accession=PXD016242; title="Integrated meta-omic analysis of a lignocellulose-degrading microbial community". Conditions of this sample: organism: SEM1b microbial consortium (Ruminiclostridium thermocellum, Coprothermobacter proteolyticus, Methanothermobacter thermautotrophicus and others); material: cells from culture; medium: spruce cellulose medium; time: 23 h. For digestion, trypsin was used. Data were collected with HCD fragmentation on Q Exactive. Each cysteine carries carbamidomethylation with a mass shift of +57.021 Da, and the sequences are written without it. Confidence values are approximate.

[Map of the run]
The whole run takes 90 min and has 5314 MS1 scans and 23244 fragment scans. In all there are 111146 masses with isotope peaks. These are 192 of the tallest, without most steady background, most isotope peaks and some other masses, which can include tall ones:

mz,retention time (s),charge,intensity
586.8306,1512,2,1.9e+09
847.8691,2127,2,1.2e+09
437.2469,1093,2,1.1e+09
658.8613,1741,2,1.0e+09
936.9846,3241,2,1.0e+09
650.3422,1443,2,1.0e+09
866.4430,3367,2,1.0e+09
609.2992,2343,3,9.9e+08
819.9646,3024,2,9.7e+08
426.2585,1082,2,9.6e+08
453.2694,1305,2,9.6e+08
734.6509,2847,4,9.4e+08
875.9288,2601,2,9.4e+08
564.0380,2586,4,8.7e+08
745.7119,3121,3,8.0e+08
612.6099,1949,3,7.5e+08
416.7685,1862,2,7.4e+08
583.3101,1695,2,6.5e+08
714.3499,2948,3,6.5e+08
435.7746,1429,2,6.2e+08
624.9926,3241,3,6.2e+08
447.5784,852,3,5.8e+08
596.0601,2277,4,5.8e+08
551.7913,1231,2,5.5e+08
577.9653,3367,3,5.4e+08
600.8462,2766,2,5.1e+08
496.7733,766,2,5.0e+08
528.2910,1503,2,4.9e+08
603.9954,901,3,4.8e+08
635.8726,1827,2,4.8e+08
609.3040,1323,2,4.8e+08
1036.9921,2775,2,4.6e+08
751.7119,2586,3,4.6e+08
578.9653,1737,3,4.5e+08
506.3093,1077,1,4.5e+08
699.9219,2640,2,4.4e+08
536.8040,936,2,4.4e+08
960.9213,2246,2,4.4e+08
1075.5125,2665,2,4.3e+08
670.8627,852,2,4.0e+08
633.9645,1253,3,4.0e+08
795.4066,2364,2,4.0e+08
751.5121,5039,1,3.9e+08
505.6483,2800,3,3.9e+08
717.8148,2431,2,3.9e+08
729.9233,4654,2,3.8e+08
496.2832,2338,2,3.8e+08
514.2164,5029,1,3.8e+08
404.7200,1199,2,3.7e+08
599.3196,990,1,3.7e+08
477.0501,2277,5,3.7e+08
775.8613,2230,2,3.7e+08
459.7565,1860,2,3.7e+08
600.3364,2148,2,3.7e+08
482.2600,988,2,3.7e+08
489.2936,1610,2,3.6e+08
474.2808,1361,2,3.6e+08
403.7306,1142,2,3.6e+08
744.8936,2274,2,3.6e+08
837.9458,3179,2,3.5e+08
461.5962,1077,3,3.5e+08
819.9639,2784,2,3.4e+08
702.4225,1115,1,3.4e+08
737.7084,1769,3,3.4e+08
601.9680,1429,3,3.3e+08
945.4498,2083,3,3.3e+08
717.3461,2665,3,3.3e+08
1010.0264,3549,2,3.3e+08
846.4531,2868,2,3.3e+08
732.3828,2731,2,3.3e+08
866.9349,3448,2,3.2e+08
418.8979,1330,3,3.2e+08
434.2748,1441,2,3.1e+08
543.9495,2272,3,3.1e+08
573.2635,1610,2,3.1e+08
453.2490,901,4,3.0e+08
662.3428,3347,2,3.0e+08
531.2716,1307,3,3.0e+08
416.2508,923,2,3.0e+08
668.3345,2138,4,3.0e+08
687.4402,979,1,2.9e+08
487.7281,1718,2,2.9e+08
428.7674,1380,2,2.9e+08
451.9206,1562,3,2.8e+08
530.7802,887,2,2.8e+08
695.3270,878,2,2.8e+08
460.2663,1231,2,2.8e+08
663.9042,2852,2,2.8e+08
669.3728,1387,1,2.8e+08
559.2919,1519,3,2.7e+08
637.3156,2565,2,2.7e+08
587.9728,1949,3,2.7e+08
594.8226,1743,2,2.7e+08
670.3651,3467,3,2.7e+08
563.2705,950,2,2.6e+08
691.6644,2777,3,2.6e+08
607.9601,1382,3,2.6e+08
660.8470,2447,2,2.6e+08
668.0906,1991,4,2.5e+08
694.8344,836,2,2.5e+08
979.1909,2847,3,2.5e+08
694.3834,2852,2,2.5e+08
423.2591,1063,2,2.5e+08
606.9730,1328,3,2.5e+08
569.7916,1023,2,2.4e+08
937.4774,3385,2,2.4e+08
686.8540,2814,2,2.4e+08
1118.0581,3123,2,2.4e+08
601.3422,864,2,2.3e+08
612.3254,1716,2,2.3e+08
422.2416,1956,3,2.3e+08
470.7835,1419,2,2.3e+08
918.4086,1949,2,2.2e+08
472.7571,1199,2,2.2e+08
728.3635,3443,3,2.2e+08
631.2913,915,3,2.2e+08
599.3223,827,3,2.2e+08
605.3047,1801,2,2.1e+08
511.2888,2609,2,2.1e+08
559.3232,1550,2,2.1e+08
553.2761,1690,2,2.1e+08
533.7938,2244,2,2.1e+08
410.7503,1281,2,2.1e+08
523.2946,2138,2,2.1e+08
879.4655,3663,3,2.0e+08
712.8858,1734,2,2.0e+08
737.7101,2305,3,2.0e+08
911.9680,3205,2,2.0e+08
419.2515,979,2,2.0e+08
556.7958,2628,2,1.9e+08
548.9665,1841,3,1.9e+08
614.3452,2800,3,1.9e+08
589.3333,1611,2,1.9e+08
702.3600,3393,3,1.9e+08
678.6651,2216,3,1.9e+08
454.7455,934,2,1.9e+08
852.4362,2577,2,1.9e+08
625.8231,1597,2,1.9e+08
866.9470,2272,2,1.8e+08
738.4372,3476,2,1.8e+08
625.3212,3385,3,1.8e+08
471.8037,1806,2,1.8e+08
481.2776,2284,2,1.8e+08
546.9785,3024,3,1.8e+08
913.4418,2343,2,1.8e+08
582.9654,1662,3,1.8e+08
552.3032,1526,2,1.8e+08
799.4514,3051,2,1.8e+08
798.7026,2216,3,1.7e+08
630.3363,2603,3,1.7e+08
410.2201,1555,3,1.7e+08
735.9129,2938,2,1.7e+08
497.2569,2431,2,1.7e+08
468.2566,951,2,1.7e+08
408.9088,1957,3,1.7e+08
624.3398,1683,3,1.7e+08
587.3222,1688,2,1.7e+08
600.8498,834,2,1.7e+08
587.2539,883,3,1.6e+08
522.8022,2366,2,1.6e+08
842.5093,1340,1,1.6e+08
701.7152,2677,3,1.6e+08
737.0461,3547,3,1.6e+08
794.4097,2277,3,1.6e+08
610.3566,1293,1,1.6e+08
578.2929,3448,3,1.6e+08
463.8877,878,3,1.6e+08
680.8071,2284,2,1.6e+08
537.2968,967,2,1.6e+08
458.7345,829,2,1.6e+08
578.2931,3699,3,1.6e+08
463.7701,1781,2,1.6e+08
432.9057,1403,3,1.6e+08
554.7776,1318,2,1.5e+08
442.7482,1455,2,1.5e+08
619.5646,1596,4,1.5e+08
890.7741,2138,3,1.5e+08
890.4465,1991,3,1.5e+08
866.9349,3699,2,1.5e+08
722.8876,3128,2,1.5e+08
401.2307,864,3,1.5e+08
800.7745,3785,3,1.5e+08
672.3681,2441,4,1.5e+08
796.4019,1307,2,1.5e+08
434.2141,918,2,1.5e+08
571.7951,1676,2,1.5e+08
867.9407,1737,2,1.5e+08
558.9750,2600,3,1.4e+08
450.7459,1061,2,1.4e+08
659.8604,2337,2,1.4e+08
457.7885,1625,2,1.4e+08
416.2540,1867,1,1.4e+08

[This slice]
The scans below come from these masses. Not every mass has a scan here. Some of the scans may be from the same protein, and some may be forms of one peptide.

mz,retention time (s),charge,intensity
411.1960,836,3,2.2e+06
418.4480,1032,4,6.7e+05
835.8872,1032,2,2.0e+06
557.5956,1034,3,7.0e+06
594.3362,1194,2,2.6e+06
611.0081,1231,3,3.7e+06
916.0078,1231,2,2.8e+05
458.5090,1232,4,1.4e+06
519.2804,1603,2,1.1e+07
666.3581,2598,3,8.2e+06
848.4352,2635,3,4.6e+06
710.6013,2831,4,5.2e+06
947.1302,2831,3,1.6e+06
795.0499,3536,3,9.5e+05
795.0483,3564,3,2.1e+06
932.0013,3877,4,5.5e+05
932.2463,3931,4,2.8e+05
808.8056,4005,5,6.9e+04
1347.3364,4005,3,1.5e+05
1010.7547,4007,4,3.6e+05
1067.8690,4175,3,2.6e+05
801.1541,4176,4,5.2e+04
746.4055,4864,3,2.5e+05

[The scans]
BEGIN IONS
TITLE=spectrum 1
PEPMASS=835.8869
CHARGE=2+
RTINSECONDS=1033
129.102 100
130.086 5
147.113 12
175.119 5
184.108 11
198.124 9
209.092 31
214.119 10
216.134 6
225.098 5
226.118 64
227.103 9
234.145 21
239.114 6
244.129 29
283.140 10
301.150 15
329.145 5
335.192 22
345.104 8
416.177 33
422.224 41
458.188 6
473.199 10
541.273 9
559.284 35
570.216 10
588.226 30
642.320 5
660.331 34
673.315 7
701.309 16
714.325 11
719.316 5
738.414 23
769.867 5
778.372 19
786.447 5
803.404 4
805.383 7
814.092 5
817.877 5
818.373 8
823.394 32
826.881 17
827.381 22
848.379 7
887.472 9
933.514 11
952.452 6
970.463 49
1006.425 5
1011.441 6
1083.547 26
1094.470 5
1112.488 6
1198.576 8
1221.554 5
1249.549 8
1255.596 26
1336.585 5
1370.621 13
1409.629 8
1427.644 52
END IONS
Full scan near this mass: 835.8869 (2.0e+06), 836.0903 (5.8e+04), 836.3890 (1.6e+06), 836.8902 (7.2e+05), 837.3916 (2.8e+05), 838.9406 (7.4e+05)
Possible identities:
1. DKGDGDIFYTHSTSK (99%)
From: TldD/PmbA family (COPRO5265_1275, B5Y9Y1, Coprothermobacter proteolyticus)
Ions assigned:
129.102	y(1)-H2O
226.118	b(2)-H2O
1427.644	y(13)
970.463	y(8)
422.224	y(4)
559.284	y(5)
660.331	y(6)
416.177	b(4)
823.394	y(7)
588.226	b(6)
244.129	b(2)
1083.547	y(9)
1255.596	y(11)
335.192	y(3)
827.381	parent-NH3++
234.145	y(2)
778.372	y(14)++
826.881	parent-H2O++
701.309	b(7)
301.150	b(3)
1370.621	y(12)
147.113	y(1)
714.325	y(13)++
570.216	b(6)-H2O
283.140	b(3)-H2O
473.199	b(5)
541.273	y(5)-H2O
227.103	b(2)-NH3
1249.549	b(11)
1198.576	y(10)
1409.629	y(13)-H2O
345.104	internal GDGD
673.315	a(7)
805.383	y(7)-H2O
848.379	b(8)
1112.488	b(10)
1011.441	b(9)
239.114	internal TH
216.134	a(2)
952.452	y(8)-H2O
1094.470	b(10)-H2O
642.320	y(6)-H2O
1221.554	a(11)
1336.585	b(12)
130.086	y(1)-NH3
719.316	b(13)++
225.098	internal HS

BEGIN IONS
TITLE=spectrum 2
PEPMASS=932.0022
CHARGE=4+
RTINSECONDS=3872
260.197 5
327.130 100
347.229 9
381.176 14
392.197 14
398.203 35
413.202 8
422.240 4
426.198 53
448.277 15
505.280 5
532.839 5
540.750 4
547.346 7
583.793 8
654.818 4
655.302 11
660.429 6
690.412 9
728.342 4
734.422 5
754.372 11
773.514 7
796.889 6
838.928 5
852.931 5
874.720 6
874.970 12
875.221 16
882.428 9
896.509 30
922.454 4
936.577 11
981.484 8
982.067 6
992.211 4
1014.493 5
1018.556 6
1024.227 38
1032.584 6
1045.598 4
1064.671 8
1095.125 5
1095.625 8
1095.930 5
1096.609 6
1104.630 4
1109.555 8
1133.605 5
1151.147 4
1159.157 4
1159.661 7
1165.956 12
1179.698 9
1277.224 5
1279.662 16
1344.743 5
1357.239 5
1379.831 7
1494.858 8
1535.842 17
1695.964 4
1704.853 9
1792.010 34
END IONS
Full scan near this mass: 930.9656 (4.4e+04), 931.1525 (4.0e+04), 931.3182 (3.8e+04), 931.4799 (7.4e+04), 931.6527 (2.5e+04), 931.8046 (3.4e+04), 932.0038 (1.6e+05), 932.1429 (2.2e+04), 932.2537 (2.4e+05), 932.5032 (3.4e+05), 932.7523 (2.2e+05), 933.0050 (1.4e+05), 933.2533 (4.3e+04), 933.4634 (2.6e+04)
Possible identities:
1. TQPNDVPFICHVQVQGLPSLDSLDKYLLVTSLK (99%)
From: TldD/PmbA family (COPRO5265_1275, B5Y9Y1, Coprothermobacter proteolyticus)
Ions assigned:
327.130	internal PND
426.198	internal PNDV
1024.227	y(27)+++
1792.010	y(16)
896.509	y(16)++
1535.842	y(27)++
875.221	y(31)++++ iso2
448.277	y(4)
874.970	y(31)++++ iso1
1165.956	y(31)+++
936.577	y(8)
754.372	internal PFICHV
655.302	b(6)
690.412	y(12)++
347.229	y(3)
1179.698	y(10)
882.428	b(15)++
413.202	internal PSLD
1095.625	y(20)++ iso1
1064.671	y(9)
547.346	y(5)
773.514	y(7)
1159.661	y(21)++ iso1
660.429	y(6)
874.720	y(31)++++
1357.239	y(24)++
532.839	y(9)++
1133.605	y(30)+++
260.197	y(2)
1095.125	y(20)++
1277.224	y(23)++
1045.598	y(19)++
1159.157	y(21)++

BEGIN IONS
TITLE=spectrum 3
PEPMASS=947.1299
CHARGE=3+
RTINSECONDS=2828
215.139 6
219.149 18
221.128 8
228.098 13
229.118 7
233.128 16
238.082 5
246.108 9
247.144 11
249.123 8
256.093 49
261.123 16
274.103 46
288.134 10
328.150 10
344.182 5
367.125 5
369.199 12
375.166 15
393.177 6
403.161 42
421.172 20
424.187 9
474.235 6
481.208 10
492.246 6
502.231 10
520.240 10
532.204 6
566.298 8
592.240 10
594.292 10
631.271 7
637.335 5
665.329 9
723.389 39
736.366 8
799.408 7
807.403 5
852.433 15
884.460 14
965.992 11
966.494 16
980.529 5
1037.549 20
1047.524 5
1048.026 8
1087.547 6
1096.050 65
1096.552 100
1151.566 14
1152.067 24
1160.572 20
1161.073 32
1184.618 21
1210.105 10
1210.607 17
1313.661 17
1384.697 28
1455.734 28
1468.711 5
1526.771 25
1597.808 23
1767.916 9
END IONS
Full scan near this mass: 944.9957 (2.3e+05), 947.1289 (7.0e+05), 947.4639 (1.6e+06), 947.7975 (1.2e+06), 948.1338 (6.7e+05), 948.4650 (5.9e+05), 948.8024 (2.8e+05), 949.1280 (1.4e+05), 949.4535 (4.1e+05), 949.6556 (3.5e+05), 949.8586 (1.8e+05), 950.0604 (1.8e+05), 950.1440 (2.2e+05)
Possible identities:
1. DGTFVEPYYGLAAAAEFGKEPTGVGHR (99%)
From: TldD/PmbA family (COPRO5265_1275, B5Y9Y1, Coprothermobacter proteolyticus)
Ions assigned:
1096.552	y(21)++ iso1
1096.050	y(21)++
256.093	b(3)-H2O
274.103	b(3)
403.161	b(4)-H2O
723.389	y(7)
1161.073	y(22)++ iso1
1455.734	y(14)
1384.697	y(13)
1526.771	y(15)
1152.067	y(22)-NH3++
1597.808	y(16)
1184.618	y(11)
1160.572	y(22)++
1037.549	y(10)
421.172	b(4)
219.149	internal FV-CO
1313.661	y(12)
1210.607	y(23)++ iso1
966.494	y(19)++ iso1
261.123	internal PY
233.128	internal PY-CO
852.433	y(8)
1151.566	y(22)-H2O++
884.460	y(18)++
369.199	y(3)
247.144	internal FV
965.992	y(19)++
520.240	b(5)
1210.105	y(23)++
594.292	internal PYYGL
502.231	b(5)-H2O
481.208	internal PYYG
328.150	internal EPT
1767.916	y(18)
246.108	a(3)
424.187	internal PYY
665.329	internal PYYGLA
249.123	internal TF
221.128	internal TF-CO
1048.026	y(20)++ iso1
799.408	y(16)++
631.271	b(6)-H2O
229.118	internal VE
393.177	a(4)
1087.547	y(21)-NH3++
492.246	a(5)
1047.524	y(20)++
980.529	y(9)

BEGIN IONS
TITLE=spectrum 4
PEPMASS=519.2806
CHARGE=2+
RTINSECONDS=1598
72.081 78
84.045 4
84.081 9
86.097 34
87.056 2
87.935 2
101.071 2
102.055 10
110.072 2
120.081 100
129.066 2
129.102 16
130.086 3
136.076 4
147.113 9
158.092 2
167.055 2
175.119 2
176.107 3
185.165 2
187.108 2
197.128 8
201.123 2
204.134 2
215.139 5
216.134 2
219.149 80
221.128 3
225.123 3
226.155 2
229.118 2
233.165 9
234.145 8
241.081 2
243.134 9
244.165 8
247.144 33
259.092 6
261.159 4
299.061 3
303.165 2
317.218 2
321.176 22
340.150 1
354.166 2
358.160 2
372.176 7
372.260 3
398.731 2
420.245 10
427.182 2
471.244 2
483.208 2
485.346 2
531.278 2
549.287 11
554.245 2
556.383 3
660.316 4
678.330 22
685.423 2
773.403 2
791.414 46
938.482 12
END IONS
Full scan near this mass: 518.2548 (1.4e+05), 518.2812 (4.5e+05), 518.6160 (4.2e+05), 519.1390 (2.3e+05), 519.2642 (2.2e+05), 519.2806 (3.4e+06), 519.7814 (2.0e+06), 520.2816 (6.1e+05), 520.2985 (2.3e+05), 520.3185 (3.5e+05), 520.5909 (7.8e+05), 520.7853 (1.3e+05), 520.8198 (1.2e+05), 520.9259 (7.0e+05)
Possible identities:
1. VFLEEVSSK (99%)
From: TldD/PmbA family (COPRO5265_1275, B5Y9Y1, Coprothermobacter proteolyticus)
Ions assigned:
120.081	Imm-F
219.149	a(2)
72.081	Imm-V
791.414	y(7)
86.097	Imm-L/I
247.144	b(2)
321.176	y(3)
678.330	y(6)
129.102	y(1)-H2O
938.482	y(8)
549.287	y(5)
102.055	Imm-E
420.245	y(4)
233.165	internal FL-CO
243.134	internal LE
84.081	Imm-K-NH3
147.113	y(1)
234.145	y(2)
372.176	internal LEE
259.092	internal EE
215.139	internal LE-CO
84.045	Imm-E-H2O
660.316	y(6)-H2O
261.159	internal FL
225.123	internal LE-H2O
130.086	y(1)-NH3
354.166	internal LEE-H2O
471.244	internal LEEV
358.160	internal EEV
241.081	internal EE-H2O
531.278	y(5)-H2O
201.123	internal EV-CO
216.134	y(2)-H2O
187.108	internal VS
773.403	y(7)-H2O
303.165	y(3)-H2O
229.118	internal EV
340.150	internal EEV-H2O

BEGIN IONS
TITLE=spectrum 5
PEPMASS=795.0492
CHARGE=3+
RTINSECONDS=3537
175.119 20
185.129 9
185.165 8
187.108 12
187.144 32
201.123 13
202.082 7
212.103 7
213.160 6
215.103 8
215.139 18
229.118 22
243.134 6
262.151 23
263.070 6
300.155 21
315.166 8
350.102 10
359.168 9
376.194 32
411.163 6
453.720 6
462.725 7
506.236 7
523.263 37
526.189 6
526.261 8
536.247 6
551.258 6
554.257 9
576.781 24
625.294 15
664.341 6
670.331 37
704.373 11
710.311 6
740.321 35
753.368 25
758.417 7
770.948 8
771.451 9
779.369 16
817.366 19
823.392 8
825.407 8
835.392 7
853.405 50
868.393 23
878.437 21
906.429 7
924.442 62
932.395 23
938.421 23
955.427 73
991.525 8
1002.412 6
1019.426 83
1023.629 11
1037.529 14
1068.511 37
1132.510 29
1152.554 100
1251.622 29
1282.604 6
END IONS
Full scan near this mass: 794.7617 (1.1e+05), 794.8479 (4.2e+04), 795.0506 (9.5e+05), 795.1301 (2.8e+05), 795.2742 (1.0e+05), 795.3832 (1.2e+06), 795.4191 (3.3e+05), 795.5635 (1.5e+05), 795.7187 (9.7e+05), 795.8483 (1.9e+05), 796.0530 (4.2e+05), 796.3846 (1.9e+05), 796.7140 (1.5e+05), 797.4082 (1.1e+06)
Possible identities:
1. TLDSHADIALDVLSDM(ox)FFNSR (99%)
From: Peptidase M16 domain protein (Cthe_0419, A3DCH8, Acetivibrio thermocellus)
Ions assigned:
1152.554	b(11)
1019.426	y(8)
955.427	y(8)-CH4SO
924.442	b(9)
853.405	b(8)
523.263	y(4)
670.331	y(5)
1068.511	y(9)-CH4SO
740.321	b(7)
376.194	y(3)
187.144	a(2)
1132.510	y(9)
1251.622	b(12)
753.368	y(6)-CH4SO
576.781	b(11)++
262.151	y(2)
868.393	y(7)-CH4SO
932.395	y(7)
229.118	internal LD
300.155	internal ADI
175.119	y(1)
817.366	y(6)
215.139	b(2)
625.294	b(6)
1037.529	b(10)
201.123	internal LS
187.108	internal DV-CO
350.102	internal SDM(ox)
359.168	y(3)-NH3
554.257	b(5)
185.129	internal IA
185.165	internal VL-CO
825.407	a(8)
526.261	a(5)
215.103	internal DV
906.429	b(9)-H2O
202.082	internal NS
462.725	b(9)++
835.392	b(8)-H2O
506.236	y(4)-NH3
1282.604	y(11)-CH4SO
411.163	internal DSHA
263.070	internal DM(ox)
453.720	b(9)-H2O++
536.247	b(5)-H2O
213.160	internal VL

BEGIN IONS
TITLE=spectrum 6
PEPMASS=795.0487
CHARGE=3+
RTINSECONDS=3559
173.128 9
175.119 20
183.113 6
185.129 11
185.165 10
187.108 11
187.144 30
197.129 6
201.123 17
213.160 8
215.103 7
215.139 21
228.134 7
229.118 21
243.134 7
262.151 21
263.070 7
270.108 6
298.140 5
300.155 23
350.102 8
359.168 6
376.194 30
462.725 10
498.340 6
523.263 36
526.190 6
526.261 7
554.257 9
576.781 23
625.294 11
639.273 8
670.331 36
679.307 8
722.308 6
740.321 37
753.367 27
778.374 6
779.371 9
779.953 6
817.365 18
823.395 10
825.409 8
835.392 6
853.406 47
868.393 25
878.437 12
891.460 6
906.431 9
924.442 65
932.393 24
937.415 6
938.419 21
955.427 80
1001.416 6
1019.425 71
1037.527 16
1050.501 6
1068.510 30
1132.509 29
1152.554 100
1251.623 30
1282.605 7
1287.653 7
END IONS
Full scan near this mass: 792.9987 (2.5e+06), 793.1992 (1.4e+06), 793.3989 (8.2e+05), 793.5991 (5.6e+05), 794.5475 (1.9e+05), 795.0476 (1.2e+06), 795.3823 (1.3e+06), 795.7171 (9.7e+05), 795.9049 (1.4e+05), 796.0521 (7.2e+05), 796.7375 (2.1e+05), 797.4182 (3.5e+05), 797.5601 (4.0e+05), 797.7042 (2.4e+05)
The same precursor as scan 5 and at about the same time. The peaks in common include scan 5's y(2), y(3), y(4), y(5), y(6), y(7), y(8) and y(9).
Possible identities:
1. TLDSHADIALDVLSDM(ox)FFNSR (99%)
From: Peptidase M16 domain protein (Cthe_0419, A3DCH8, Acetivibrio thermocellus)
Ions assigned:
1152.554	b(11)
955.427	y(8)-CH4SO
1019.425	y(8)
924.442	b(9)
853.406	b(8)
740.321	b(7)
670.331	y(5)
523.263	y(4)
1068.510	y(9)-CH4SO
376.194	y(3)
1251.623	b(12)
187.144	a(2)
1132.509	y(9)
753.367	y(6)-CH4SO
868.393	y(7)-CH4SO
932.393	y(7)
300.155	internal ADI
576.781	b(11)++
229.118	internal LD
262.151	y(2)
215.139	b(2)
175.119	y(1)
817.365	y(6)
201.123	internal LS
1037.527	b(10)
187.108	internal DV-CO
625.294	b(6)
185.129	internal IA
185.165	internal VL-CO
462.725	b(9)++
554.257	b(5)
906.431	b(9)-H2O
173.128	internal LS-CO
350.102	internal SDM(ox)
825.409	a(8)
213.160	internal VL
215.103	internal DV
526.261	a(5)
1282.605	y(11)-CH4SO
263.070	internal DM(ox)
835.392	b(8)-H2O
359.168	y(3)-NH3
722.308	b(7)-H2O
1001.416	y(8)-H2O
183.113	internal LS-H2O
197.129	b(2)-H2O

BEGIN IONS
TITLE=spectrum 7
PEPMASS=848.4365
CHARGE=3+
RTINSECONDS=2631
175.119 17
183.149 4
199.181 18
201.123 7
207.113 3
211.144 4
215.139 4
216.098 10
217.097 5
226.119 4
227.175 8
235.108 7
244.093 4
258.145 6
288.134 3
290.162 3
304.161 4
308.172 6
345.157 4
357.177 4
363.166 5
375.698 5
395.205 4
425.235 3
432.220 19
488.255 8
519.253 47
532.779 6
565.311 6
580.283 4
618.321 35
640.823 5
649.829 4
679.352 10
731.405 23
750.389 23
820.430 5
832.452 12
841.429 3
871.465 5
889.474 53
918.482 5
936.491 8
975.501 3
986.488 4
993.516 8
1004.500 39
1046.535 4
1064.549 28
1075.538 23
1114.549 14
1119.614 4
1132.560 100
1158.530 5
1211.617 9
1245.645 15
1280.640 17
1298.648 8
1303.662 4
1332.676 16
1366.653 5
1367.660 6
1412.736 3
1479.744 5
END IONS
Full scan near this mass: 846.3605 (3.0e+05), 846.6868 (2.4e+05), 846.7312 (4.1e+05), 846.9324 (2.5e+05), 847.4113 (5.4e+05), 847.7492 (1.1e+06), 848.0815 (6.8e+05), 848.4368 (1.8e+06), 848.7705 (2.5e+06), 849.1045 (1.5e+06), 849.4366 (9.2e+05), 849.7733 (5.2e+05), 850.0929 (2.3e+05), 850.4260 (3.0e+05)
Possible identities:
1. GIHSGLNAVSGAFSIGADGTLVSGAER (99%)
From: TldD/PmbA family (COPRO5265_1275, B5Y9Y1, Coprothermobacter proteolyticus)
Ions assigned:
1132.560	y(12)
889.474	y(9)
519.253	y(5)
1004.500	y(10)
618.321	y(6)
1064.549	b(12)
1075.538	y(11)
750.389	b(8)
731.405	y(7)
432.220	y(4)
1280.640	b(14)-H2O
175.119	y(1)
1332.676	y(14)
1245.645	y(13)
1114.549	y(12)-H2O
832.452	y(8)
216.098	internal SGA
679.352	b(7)
1211.617	b(13)
1298.648	b(14)
993.516	b(11)
936.491	b(10)
488.255	b(11)-H2O++
235.108	internal FS
201.123	internal SI
308.172	b(3)
532.779	b(12)++
565.311	b(6)
258.145	internal SGL
217.097	internal FS-H2O
375.698	b(8)++
918.482	b(10)-H2O
1479.744	y(15)
640.823	b(14)-H2O++
363.166	internal SGAF
871.465	y(9)-H2O
1046.535	y(22)++
244.093	internal GAD
357.177	internal IGAD
649.829	b(14)++
304.161	y(2)
395.205	b(4)
986.488	y(10)-H2O
215.139	internal TL
975.501	b(11)-H2O
425.235	b(9)++
207.113	internal FS-CO
290.162	b(3)-H2O

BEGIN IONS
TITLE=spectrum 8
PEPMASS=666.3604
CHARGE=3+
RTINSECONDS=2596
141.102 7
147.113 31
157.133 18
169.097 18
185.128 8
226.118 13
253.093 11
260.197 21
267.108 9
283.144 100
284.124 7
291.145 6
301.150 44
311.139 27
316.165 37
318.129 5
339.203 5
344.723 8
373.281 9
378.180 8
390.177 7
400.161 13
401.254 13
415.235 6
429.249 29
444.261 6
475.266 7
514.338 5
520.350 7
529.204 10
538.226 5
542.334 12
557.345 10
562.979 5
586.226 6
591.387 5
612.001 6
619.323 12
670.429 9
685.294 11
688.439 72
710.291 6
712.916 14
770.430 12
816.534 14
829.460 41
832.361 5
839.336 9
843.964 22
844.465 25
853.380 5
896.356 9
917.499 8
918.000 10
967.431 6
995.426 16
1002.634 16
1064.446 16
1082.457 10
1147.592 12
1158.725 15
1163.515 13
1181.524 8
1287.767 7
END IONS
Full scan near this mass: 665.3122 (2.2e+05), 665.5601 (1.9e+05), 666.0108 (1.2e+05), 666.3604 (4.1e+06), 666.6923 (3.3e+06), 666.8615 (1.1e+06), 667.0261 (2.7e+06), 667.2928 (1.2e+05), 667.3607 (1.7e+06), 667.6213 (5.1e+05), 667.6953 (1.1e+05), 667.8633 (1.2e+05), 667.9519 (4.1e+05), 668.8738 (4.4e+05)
Possible identities:
1. YFFDHEGVSVKPAFLLK (99%)
From: TldD/PmbA family (COPRO5265_1275, B5Y9Y1, Coprothermobacter proteolyticus)
Ions assigned:
283.144	a(2)
688.439	y(6)
316.165	internal PAF
147.113	y(1)
429.249	internal PAFL
311.139	b(2)
844.465	y(15)++ iso1
843.964	y(15)++
260.197	y(2)
169.097	internal PA
1064.446	b(9)-H2O
1002.634	y(9)
995.426	b(8)
1158.725	y(11)
816.534	y(7)
712.916	y(13)++
400.161	internal FDH
1163.515	b(10)-H2O
542.334	internal PAFLL
770.430	y(14)++
253.093	internal DH
918.000	y(16)++ iso1
1082.457	b(9)
529.204	internal FDHE
896.356	b(7)
839.336	b(6)
267.108	internal HE
373.281	y(3)
1181.524	b(10)
917.499	y(16)++
344.723	y(6)++
1287.767	y(12)
141.102	internal PA-CO
520.350	y(4)
444.261	internal KPAF
967.431	a(8)
612.001	y(16)+++
710.291	b(5)
591.387	y(5)
562.979	y(15)+++

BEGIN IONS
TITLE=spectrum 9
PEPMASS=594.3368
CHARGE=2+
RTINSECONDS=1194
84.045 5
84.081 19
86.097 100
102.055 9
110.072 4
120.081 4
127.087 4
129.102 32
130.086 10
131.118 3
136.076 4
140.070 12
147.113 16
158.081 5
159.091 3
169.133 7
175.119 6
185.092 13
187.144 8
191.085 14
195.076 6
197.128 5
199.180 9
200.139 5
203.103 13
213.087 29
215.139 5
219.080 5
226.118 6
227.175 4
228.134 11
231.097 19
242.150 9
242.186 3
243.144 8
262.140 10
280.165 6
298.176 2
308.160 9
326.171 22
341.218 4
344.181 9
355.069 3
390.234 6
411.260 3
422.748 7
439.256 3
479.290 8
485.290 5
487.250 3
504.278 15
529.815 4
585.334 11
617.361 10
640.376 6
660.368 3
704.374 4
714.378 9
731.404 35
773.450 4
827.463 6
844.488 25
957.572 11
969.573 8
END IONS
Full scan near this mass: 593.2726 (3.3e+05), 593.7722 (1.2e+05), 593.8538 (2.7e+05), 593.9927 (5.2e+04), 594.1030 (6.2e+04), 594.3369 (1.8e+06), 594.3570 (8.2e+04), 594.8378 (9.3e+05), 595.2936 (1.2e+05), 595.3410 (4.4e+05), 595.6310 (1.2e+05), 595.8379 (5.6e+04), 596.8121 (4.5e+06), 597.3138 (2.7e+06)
Possible identities:
1. ETLLNINKDK (99%)
From: Peptidase M16 domain protein (Cthe_0419, A3DCH8, Acetivibrio thermocellus)
Ions assigned:
86.097	Imm-L/I
731.404	y(6)
129.102	y(1)-H2O
213.087	b(2)-H2O
844.488	y(7)
326.171	b(3)-H2O
231.097	b(2)
84.081	Imm-K-NH3
147.113	y(1)
504.278	y(4)
203.103	a(2)
957.572	y(8)
228.134	internal LN
585.334	parent-H2O++
262.140	y(2)
130.086	y(1)-NH3
617.361	y(5)
344.181	b(3)
714.378	y(6)-NH3
102.055	a(1)
199.180	internal LL-CO
243.144	internal NK
187.144	internal TL-CO
479.290	y(8)++
422.748	y(7)++
390.234	y(3)
827.463	y(7)-NH3
215.139	internal TL
84.045	Imm-E-H2O
197.128	internal TL-H2O
200.139	internal LN-CO
227.175	internal LL
341.218	internal LLN
529.815	y(9)++
487.250	y(4)-NH3
439.256	b(4)-H2O

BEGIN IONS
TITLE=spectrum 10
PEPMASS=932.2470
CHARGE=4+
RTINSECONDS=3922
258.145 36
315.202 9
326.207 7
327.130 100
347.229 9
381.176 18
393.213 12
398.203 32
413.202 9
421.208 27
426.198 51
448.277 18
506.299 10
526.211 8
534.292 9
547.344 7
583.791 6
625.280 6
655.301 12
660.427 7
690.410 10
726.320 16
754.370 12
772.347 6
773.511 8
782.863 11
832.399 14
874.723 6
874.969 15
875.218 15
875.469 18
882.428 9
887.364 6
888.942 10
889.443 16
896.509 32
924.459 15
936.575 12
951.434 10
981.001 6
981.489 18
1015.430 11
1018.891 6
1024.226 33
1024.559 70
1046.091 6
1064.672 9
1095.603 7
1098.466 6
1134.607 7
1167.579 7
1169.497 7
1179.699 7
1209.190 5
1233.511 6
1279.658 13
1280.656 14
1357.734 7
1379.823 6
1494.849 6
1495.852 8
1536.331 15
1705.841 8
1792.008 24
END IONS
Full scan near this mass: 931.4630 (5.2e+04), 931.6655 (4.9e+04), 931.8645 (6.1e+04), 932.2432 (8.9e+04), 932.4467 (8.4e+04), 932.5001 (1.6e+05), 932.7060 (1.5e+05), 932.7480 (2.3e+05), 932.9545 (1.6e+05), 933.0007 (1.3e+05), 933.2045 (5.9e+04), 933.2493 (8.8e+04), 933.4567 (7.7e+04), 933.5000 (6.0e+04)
Relative to scan 2, the neutral mass is about 0.98 Da heavier. The peaks in common include that scan's y(6), y(7), y(8), y(9), y(10), y(12)++, y(16) and y(16)++. Shifted by that mass, divided by the ion's charge: scan 2's y(19)++ to 1046.091, y(20)++ to 1095.603, y(24)++ to 1357.734, y(27)++ to 1536.331, y(27)+++ to 1024.559.
Possible identities:
1. TQPNDVPFICHVQVQ(deam)GLPSLDSLDKYLLVTSLK (70%)
2. TQPNDVPFICHVQ(deam)VQGLPSLDSLDKYLLVTSLK (5%)
3. TQPNDVPFICHVQVQGLPSLDSLDKYLLVTSLK selected as M+1 (5%)
From: TldD/PmbA family (COPRO5265_1275, B5Y9Y1, Coprothermobacter proteolyticus)
Ions assigned under the best match:
327.130	internal PND
1024.559	y(27)+++
426.198	internal PNDV
896.509	y(16)++
1792.008	y(16)
448.277	y(4)
875.469	y(31)++++ iso2
875.218	y(31)++++ iso1
1536.331	y(27)++
874.969	y(31)++++
936.575	y(8)
754.370	internal PFICHV
655.301	b(6)
690.410	y(12)++
413.202	internal PSLD
347.229	y(3)
1064.672	y(9)
773.511	y(7)
1495.852	y(13) iso1
1179.699	y(10)
1095.603	y(20)++
1357.734	y(24)++
547.344	y(5)
660.427	y(6)
1046.091	y(19)++
1494.849	y(13)
1379.823	y(12)
1209.190	y(22)++

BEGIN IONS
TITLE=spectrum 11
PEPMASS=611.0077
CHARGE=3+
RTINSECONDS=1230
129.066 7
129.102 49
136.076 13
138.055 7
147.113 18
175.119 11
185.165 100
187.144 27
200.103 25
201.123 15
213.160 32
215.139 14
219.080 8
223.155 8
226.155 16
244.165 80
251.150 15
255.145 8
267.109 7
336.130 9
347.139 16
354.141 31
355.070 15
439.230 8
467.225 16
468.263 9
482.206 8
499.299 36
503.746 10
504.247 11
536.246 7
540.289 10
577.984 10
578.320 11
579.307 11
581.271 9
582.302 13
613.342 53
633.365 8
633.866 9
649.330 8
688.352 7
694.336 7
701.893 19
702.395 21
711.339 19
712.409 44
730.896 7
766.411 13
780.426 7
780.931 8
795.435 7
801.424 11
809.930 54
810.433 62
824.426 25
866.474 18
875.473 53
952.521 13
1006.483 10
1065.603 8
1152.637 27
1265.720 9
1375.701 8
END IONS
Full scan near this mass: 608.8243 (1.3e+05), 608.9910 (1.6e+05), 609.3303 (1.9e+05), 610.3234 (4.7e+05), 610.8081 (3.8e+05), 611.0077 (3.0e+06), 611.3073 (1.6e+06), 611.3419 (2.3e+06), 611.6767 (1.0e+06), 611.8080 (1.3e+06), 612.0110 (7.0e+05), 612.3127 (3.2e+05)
Possible identities:
1. VLSEHLSLKLENSHPK (99%)
From: TldD/PmbA family (COPRO5265_1275, B5Y9Y1, Coprothermobacter proteolyticus)
Ions assigned:
185.165	a(2)
244.165	y(2)
810.433	y(14)++ iso1
809.930	y(14)++
129.102	y(1)-H2O
213.160	b(2)
354.141	internal SEH
1152.637	y(10)
824.426	y(7)
702.395	y(12)++ iso1
711.339	y(6)
701.893	y(12)++
147.113	y(1)
866.474	y(15)++
467.225	internal LSEH
226.155	y(2)-H2O
952.521	y(8)
582.302	y(5)
766.411	b(7)
578.320	y(15)+++ iso1
801.424	y(14)-NH3++
540.289	y(14)+++
577.984	y(15)+++
1265.720	y(11)
633.866	y(11)++ iso1
336.130	internal SEH-H2O
1065.603	y(9)
633.365	y(11)++
Likely co-fragmented peptide: AGAM(ox)YVNPNLR (2+), giving b(2) 129.066, y(1) 175.119, b(3) 200.103, b(4) 347.139, y(4) 499.299, y(5) 613.342, y(6) 712.409, y(7) 875.473

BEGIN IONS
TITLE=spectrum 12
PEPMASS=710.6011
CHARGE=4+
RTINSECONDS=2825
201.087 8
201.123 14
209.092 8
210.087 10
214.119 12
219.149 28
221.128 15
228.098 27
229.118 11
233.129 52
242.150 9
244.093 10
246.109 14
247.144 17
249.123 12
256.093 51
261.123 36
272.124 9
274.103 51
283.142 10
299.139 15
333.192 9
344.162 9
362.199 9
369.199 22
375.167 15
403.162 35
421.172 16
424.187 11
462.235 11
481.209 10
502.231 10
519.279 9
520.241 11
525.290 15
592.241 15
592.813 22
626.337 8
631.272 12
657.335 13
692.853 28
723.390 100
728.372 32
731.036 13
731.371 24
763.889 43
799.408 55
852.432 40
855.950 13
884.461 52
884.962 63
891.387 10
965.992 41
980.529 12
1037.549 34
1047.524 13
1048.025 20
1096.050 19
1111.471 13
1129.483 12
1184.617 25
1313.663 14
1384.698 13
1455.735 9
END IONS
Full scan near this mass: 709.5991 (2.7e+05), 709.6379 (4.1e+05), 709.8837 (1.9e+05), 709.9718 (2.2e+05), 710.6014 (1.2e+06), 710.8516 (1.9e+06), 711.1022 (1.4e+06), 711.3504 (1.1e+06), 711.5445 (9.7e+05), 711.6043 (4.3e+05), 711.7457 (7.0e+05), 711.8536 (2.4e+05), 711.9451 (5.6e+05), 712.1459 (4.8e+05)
Same neutral mass as scan 3, in a different charge state and at about the same time. Shared peaks include scan 3's y(12), y(13), y(14), y(16)++, y(18)++, y(19)++, y(20)++ and y(21)++.
Possible identities:
1. DGTFVEPYYGLAAAAEFGKEPTGVGHR (99%)
From: TldD/PmbA family (COPRO5265_1275, B5Y9Y1, Coprothermobacter proteolyticus)
Ions assigned:
723.390	y(7)
884.962	y(18)++ iso1
799.408	y(16)++
233.129	internal PY-CO
884.461	y(18)++
274.103	b(3)
256.093	b(3)-H2O
763.889	y(15)++
965.992	y(19)++
852.432	y(8)
261.123	internal PY
403.162	b(4)-H2O
1037.549	y(10)
728.372	y(14)++
219.149	internal FV-CO
692.853	y(13)++
1184.617	y(11)
731.371	y(21)+++ iso1
369.199	y(3)
592.813	y(11)++
1048.025	y(20)++ iso1
1096.050	y(21)++
247.144	internal FV
421.172	b(4)
221.128	internal TF-CO
525.290	y(5)
201.123	internal VE-CO
246.109	a(3)
1313.663	y(12)
731.036	y(21)+++
657.335	y(12)++
1384.698	y(13)
1047.524	y(20)++
1111.471	b(10)-H2O
855.950	y(17)++
631.272	b(6)-H2O
249.123	internal TF
1129.483	b(10)
980.529	y(9)
214.119	internal AAA
229.118	internal VE
424.187	internal PYY
462.235	y(13)+++
520.241	b(5)
481.209	internal PYYG
502.231	b(5)-H2O
891.387	b(8)-H2O
272.124	internal AAE
519.279	y(10)++
1455.735	y(14)
333.192	internal FGK
362.199	y(7)++
242.150	internal GLA
626.337	y(6)
201.087	internal AE

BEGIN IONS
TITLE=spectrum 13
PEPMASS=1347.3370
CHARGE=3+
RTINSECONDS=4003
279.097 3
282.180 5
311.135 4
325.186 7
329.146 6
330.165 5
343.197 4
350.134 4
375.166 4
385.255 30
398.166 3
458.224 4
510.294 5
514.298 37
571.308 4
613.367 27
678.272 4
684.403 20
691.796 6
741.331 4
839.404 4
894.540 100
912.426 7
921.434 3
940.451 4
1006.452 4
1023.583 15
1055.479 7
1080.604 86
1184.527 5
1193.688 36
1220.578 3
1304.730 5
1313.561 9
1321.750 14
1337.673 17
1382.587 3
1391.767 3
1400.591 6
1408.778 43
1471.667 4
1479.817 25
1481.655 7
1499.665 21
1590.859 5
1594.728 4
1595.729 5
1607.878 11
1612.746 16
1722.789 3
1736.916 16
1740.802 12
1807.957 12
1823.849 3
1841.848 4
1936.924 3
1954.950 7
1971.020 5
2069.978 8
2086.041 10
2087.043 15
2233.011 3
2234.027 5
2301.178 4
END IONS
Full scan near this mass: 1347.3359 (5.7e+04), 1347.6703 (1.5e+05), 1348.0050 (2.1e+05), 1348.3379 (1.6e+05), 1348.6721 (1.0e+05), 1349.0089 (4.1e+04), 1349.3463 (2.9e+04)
Possible identities:
1. TGFSFGNKTDEESVLQTIDYAEQASQLGEPLAVELPR (99%)
From: TldD/PmbA family (COPRO5265_1275, B5Y9Y1, Coprothermobacter proteolyticus)
Ions assigned:
894.540	y(8)
1080.604	y(10)
1408.778	y(13)
514.298	y(4)
1193.688	y(11)
385.255	y(3)
613.367	y(5)
1479.817	y(14)
1499.665	b(14)
684.403	y(6)
1612.746	b(15)
1736.916	y(16)
1023.583	y(9)
2087.043	y(19) iso1
1321.750	y(12)
1807.957	y(17)
1740.802	b(16)
1607.878	y(15)
2086.041	y(19)
1313.561	b(12)
2069.978	b(19)
1481.655	b(14)-H2O
325.186	internal LQT-H2O
1055.479	b(10)
912.426	b(17)-H2O++
1954.950	b(18)
691.796	b(13)-H2O++
329.146	internal AEQ
1400.591	b(13)
1184.527	b(11)
282.180	internal PLA
1590.859	y(15)-NH3
2234.027	b(20) iso1
1971.020	y(18)
1304.730	y(12)-NH3
1595.729	b(15)-NH3
330.165	internal TID
510.294	internal PLAVE
940.451	b(9)
1841.848	b(17)
839.404	b(8)
741.331	b(14)-H2O++
311.135	internal AEQ-H2O
343.197	internal LQT
458.224	internal QTID
375.166	b(4)-H2O
1594.728	b(15)-H2O
350.134	internal DYA
1471.667	a(14)
1936.924	b(18)-H2O
279.097	internal DY
1382.587	b(13)-H2O
921.434	b(17)++
1722.789	b(16)-H2O
2233.011	b(20)
1823.849	b(17)-H2O

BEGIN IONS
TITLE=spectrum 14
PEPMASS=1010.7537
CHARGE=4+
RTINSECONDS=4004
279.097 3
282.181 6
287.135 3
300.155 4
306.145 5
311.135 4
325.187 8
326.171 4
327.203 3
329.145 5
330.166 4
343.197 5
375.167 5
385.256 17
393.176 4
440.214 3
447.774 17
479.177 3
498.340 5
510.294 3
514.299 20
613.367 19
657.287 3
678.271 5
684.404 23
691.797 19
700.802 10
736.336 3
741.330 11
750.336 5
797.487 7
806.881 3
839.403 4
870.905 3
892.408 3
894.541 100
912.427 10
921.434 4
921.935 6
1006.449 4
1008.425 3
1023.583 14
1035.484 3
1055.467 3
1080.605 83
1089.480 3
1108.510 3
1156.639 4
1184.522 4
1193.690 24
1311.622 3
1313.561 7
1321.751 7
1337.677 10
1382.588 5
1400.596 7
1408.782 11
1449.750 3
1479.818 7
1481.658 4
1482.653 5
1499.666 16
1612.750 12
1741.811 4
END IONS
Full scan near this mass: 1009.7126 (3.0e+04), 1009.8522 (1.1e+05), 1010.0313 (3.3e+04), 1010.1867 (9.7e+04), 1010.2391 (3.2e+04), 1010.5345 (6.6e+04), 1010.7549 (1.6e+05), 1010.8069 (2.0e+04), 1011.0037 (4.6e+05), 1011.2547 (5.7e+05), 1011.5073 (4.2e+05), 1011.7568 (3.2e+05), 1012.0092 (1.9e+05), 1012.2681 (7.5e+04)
Same neutral mass as scan 13, at another charge and at about the same time. The peaks in common include scan 13's y(6), y(8), y(9), y(10), y(11), y(12), y(13) and y(14).
Possible identities:
1. TGFSFGNKTDEESVLQTIDYAEQASQLGEPLAVELPR (99%)
From: TldD/PmbA family (COPRO5265_1275, B5Y9Y1, Coprothermobacter proteolyticus)
Ions assigned:
894.541	y(8)
1080.605	y(10)
1193.690	y(11)
684.404	y(6)
514.299	y(4)
691.797	b(13)-H2O++
613.367	y(5)
385.256	y(3)
447.774	y(8)++
1499.666	b(14)
1023.583	y(9)
1612.750	b(15)
741.330	b(14)-H2O++
1408.782	y(13)
912.427	b(17)-H2O++
700.802	b(13)++
325.187	internal LQT-H2O
797.487	y(7)
1321.751	y(12)
1400.596	b(13)
1479.818	y(14)
1313.561	b(12)
282.181	internal PLA
921.935	b(17)++ iso1
1382.588	b(13)-H2O
343.197	internal LQT
329.145	internal AEQ
750.336	b(14)++
1482.653	b(14)-H2O iso1
375.167	b(4)-H2O
306.145	b(3)
921.434	b(17)++
1481.658	b(14)-H2O
393.176	b(4)
1184.522	b(11)
300.155	internal LGE
839.403	b(8)
311.135	internal AEQ-H2O
330.166	internal TID
806.881	b(15)++
279.097	internal DY
1108.510	b(20)-NH3++
1035.484	b(19)++
657.287	b(12)++
870.905	b(16)++
287.135	internal QAS
479.177	internal DYAE
510.294	internal PLAVE

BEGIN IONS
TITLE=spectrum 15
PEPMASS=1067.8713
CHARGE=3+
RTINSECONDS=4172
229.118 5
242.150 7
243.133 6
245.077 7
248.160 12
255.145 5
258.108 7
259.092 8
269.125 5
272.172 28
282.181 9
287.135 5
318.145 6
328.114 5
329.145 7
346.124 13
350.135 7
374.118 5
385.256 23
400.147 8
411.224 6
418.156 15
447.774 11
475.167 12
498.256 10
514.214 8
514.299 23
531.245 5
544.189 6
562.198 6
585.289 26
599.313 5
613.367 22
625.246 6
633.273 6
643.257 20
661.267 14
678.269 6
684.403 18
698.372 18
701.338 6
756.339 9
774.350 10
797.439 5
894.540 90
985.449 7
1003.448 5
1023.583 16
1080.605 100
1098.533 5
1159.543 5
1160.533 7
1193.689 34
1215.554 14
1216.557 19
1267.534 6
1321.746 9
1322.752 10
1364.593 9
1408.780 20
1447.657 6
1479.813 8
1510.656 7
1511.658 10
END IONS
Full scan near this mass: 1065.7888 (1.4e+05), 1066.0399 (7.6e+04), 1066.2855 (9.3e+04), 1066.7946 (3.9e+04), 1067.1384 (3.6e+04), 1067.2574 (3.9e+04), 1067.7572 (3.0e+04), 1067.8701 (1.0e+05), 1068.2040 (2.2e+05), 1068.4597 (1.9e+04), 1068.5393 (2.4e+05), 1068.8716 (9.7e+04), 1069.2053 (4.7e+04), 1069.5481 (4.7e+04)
Relative to scan 14, the neutral mass is about 838.39 Da lighter. Shared peaks include scan 14's y(8), y(8)++, y(9), y(10), y(11), y(12), y(13) and y(14). Moved by the same mass: scan 14's b(11) to 346.124 (b(3) here), b(12) to 475.167 (b(4) here), b(13) to 562.198 (b(5) here), b(14) to 661.267 (b(6) here), b(15) to 774.350 (b(7) here).
Possible identities:
1. TDEESVLQTIDYAEQASQLGEPLAVELPR (99%)
From: TldD/PmbA family (COPRO5265_1275, B5Y9Y1, Coprothermobacter proteolyticus)
Ions assigned:
1080.605	y(10)
894.540	y(8)
1193.689	y(11)
272.172	y(2)
514.299	y(4)
385.256	y(3)
613.367	y(5)
643.257	b(6)-H2O
1408.780	y(13)
684.403	y(6)
1023.583	y(9)
661.267	b(6)
346.124	b(3)
475.167	b(4)
447.774	y(8)++
1322.752	y(12) iso1
774.350	b(7)
1321.746	y(12)
282.181	internal PLA
756.339	b(7)-H2O
1479.813	y(14)
259.092	internal EE
258.108	internal EQ
329.145	internal AEQ
350.135	internal DYA
245.077	internal DE
985.449	b(9)-H2O
242.150	internal LQ
411.224	internal EPLA
633.273	a(6)
243.133	internal EL
544.189	b(5)-H2O
1447.657	b(13)-H2O
562.198	b(5)
328.114	b(3)-H2O
1098.533	b(10)-H2O
374.118	internal DEE
287.135	internal QAS
229.118	internal ID
269.125	internal QAS-H2O
255.145	y(2)-NH3

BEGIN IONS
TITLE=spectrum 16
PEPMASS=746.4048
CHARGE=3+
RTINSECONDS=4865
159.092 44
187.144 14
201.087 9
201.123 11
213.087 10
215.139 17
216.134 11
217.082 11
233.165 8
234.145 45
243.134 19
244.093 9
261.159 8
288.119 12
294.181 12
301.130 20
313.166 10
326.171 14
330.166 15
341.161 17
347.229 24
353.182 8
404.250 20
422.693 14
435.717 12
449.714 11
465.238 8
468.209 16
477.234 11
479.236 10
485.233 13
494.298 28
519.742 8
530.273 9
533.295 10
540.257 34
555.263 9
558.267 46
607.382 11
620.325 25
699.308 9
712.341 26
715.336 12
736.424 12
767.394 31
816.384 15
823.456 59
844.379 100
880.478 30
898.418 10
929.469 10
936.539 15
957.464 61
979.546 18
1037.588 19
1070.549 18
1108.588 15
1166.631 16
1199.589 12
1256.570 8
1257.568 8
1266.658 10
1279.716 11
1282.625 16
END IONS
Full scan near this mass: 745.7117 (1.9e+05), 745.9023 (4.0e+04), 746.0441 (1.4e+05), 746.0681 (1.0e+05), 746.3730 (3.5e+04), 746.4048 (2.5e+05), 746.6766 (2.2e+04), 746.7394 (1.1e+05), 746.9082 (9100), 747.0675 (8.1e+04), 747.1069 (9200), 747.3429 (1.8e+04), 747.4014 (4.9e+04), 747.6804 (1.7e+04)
Possible identities:
1. SERDLNEILETISEIFLSK selected as M+1 (90%)
From: TldD/PmbA family (COPRO5265_1275, B5Y9Y1, Coprothermobacter proteolyticus)
Ions assigned:
844.379	b(7)
957.464	b(8)
823.456	y(7)
234.145	y(2)
494.298	y(4)
347.229	y(3)
1037.588	y(9)
243.134	internal EI
1070.549	b(9)
215.139	internal TI
1166.631	y(10)
1282.625	b(11)-H2O
330.166	internal ISE
936.539	y(8)
816.384	a(7)
422.693	b(7)++
187.144	internal TI-CO
1199.589	b(10)
736.424	y(6)
715.336	b(6)
607.382	y(5)
477.234	internal SEIF
201.123	internal IS
1279.716	y(11)
217.082	b(2)
216.134	y(2)-H2O
479.236	b(8)++
929.469	a(8)
244.093	internal NE
233.165	internal IF-CO
261.159	internal IF

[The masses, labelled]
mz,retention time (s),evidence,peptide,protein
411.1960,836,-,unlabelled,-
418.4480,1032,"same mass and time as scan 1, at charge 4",DKGDGDIFYTHSTSK,TldD/PmbA family (B5Y9Y1)
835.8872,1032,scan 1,DKGDGDIFYTHSTSK,TldD/PmbA family (B5Y9Y1)
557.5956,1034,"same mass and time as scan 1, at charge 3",DKGDGDIFYTHSTSK,TldD/PmbA family (B5Y9Y1)
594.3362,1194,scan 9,ETLLNINKDK,Peptidase M16 domain protein (A3DCH8)
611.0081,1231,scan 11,VLSEHLSLKLENSHPK,TldD/PmbA family (B5Y9Y1)
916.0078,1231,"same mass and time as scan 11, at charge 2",VLSEHLSLKLENSHPK,TldD/PmbA family (B5Y9Y1)
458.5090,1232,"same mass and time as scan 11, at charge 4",VLSEHLSLKLENSHPK,TldD/PmbA family (B5Y9Y1)
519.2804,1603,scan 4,VFLEEVSSK,TldD/PmbA family (B5Y9Y1)
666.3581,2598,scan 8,YFFDHEGVSVKPAFLLK,TldD/PmbA family (B5Y9Y1)
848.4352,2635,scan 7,GIHSGLNAVSGAFSIGADGTLVSGAER,TldD/PmbA family (B5Y9Y1)
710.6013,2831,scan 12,DGTFVEPYYGLAAAAEFGKEPTGVGHR,TldD/PmbA family (B5Y9Y1)
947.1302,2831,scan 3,DGTFVEPYYGLAAAAEFGKEPTGVGHR,TldD/PmbA family (B5Y9Y1)
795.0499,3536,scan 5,TLDSHADIALDVLSDM(ox)FFNSR,Peptidase M16 domain protein (A3DCH8)
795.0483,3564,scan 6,TLDSHADIALDVLSDM(ox)FFNSR,Peptidase M16 domain protein (A3DCH8)
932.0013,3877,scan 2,TQPNDVPFICHVQVQGLPSLDSLDKYLLVTSLK,TldD/PmbA family (B5Y9Y1)
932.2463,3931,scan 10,TQPNDVPFICHVQVQ(deam)GLPSLDSLDKYLLVTSLK (modification uncertain),TldD/PmbA family (B5Y9Y1)
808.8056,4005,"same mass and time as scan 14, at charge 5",TGFSFGNKTDEESVLQTIDYAEQASQLGEPLAVELPR,TldD/PmbA family (B5Y9Y1)
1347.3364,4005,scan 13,TGFSFGNKTDEESVLQTIDYAEQASQLGEPLAVELPR,TldD/PmbA family (B5Y9Y1)
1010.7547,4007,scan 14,TGFSFGNKTDEESVLQTIDYAEQASQLGEPLAVELPR,TldD/PmbA family (B5Y9Y1)
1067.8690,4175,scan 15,TDEESVLQTIDYAEQASQLGEPLAVELPR,TldD/PmbA family (B5Y9Y1)
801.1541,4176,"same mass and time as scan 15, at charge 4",TDEESVLQTIDYAEQASQLGEPLAVELPR,TldD/PmbA family (B5Y9Y1)
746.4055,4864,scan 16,SERDLNEILETISEIFLSK selected as M+1,TldD/PmbA family (B5Y9Y1)

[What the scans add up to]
- Scans 1, 2, 3, 4, 7, 8, 10, 11, 12, 13, 14, 15 and 16: 10 peptides of TldD/PmbA family (COPRO5265_1275, B5Y9Y1, Coprothermobacter proteolyticus). These scans cover residues 16-30, 41-49, 64-100, 111-129, 257-272, 277-320 and 325-384 of its 433 residues.
- Scans 5, 6 and 9: 2 peptides of Peptidase M16 domain protein (Cthe_0419, A3DCH8, Acetivibrio thermocellus). These scans cover residues 90-110 and 161-170 of its 419 residues.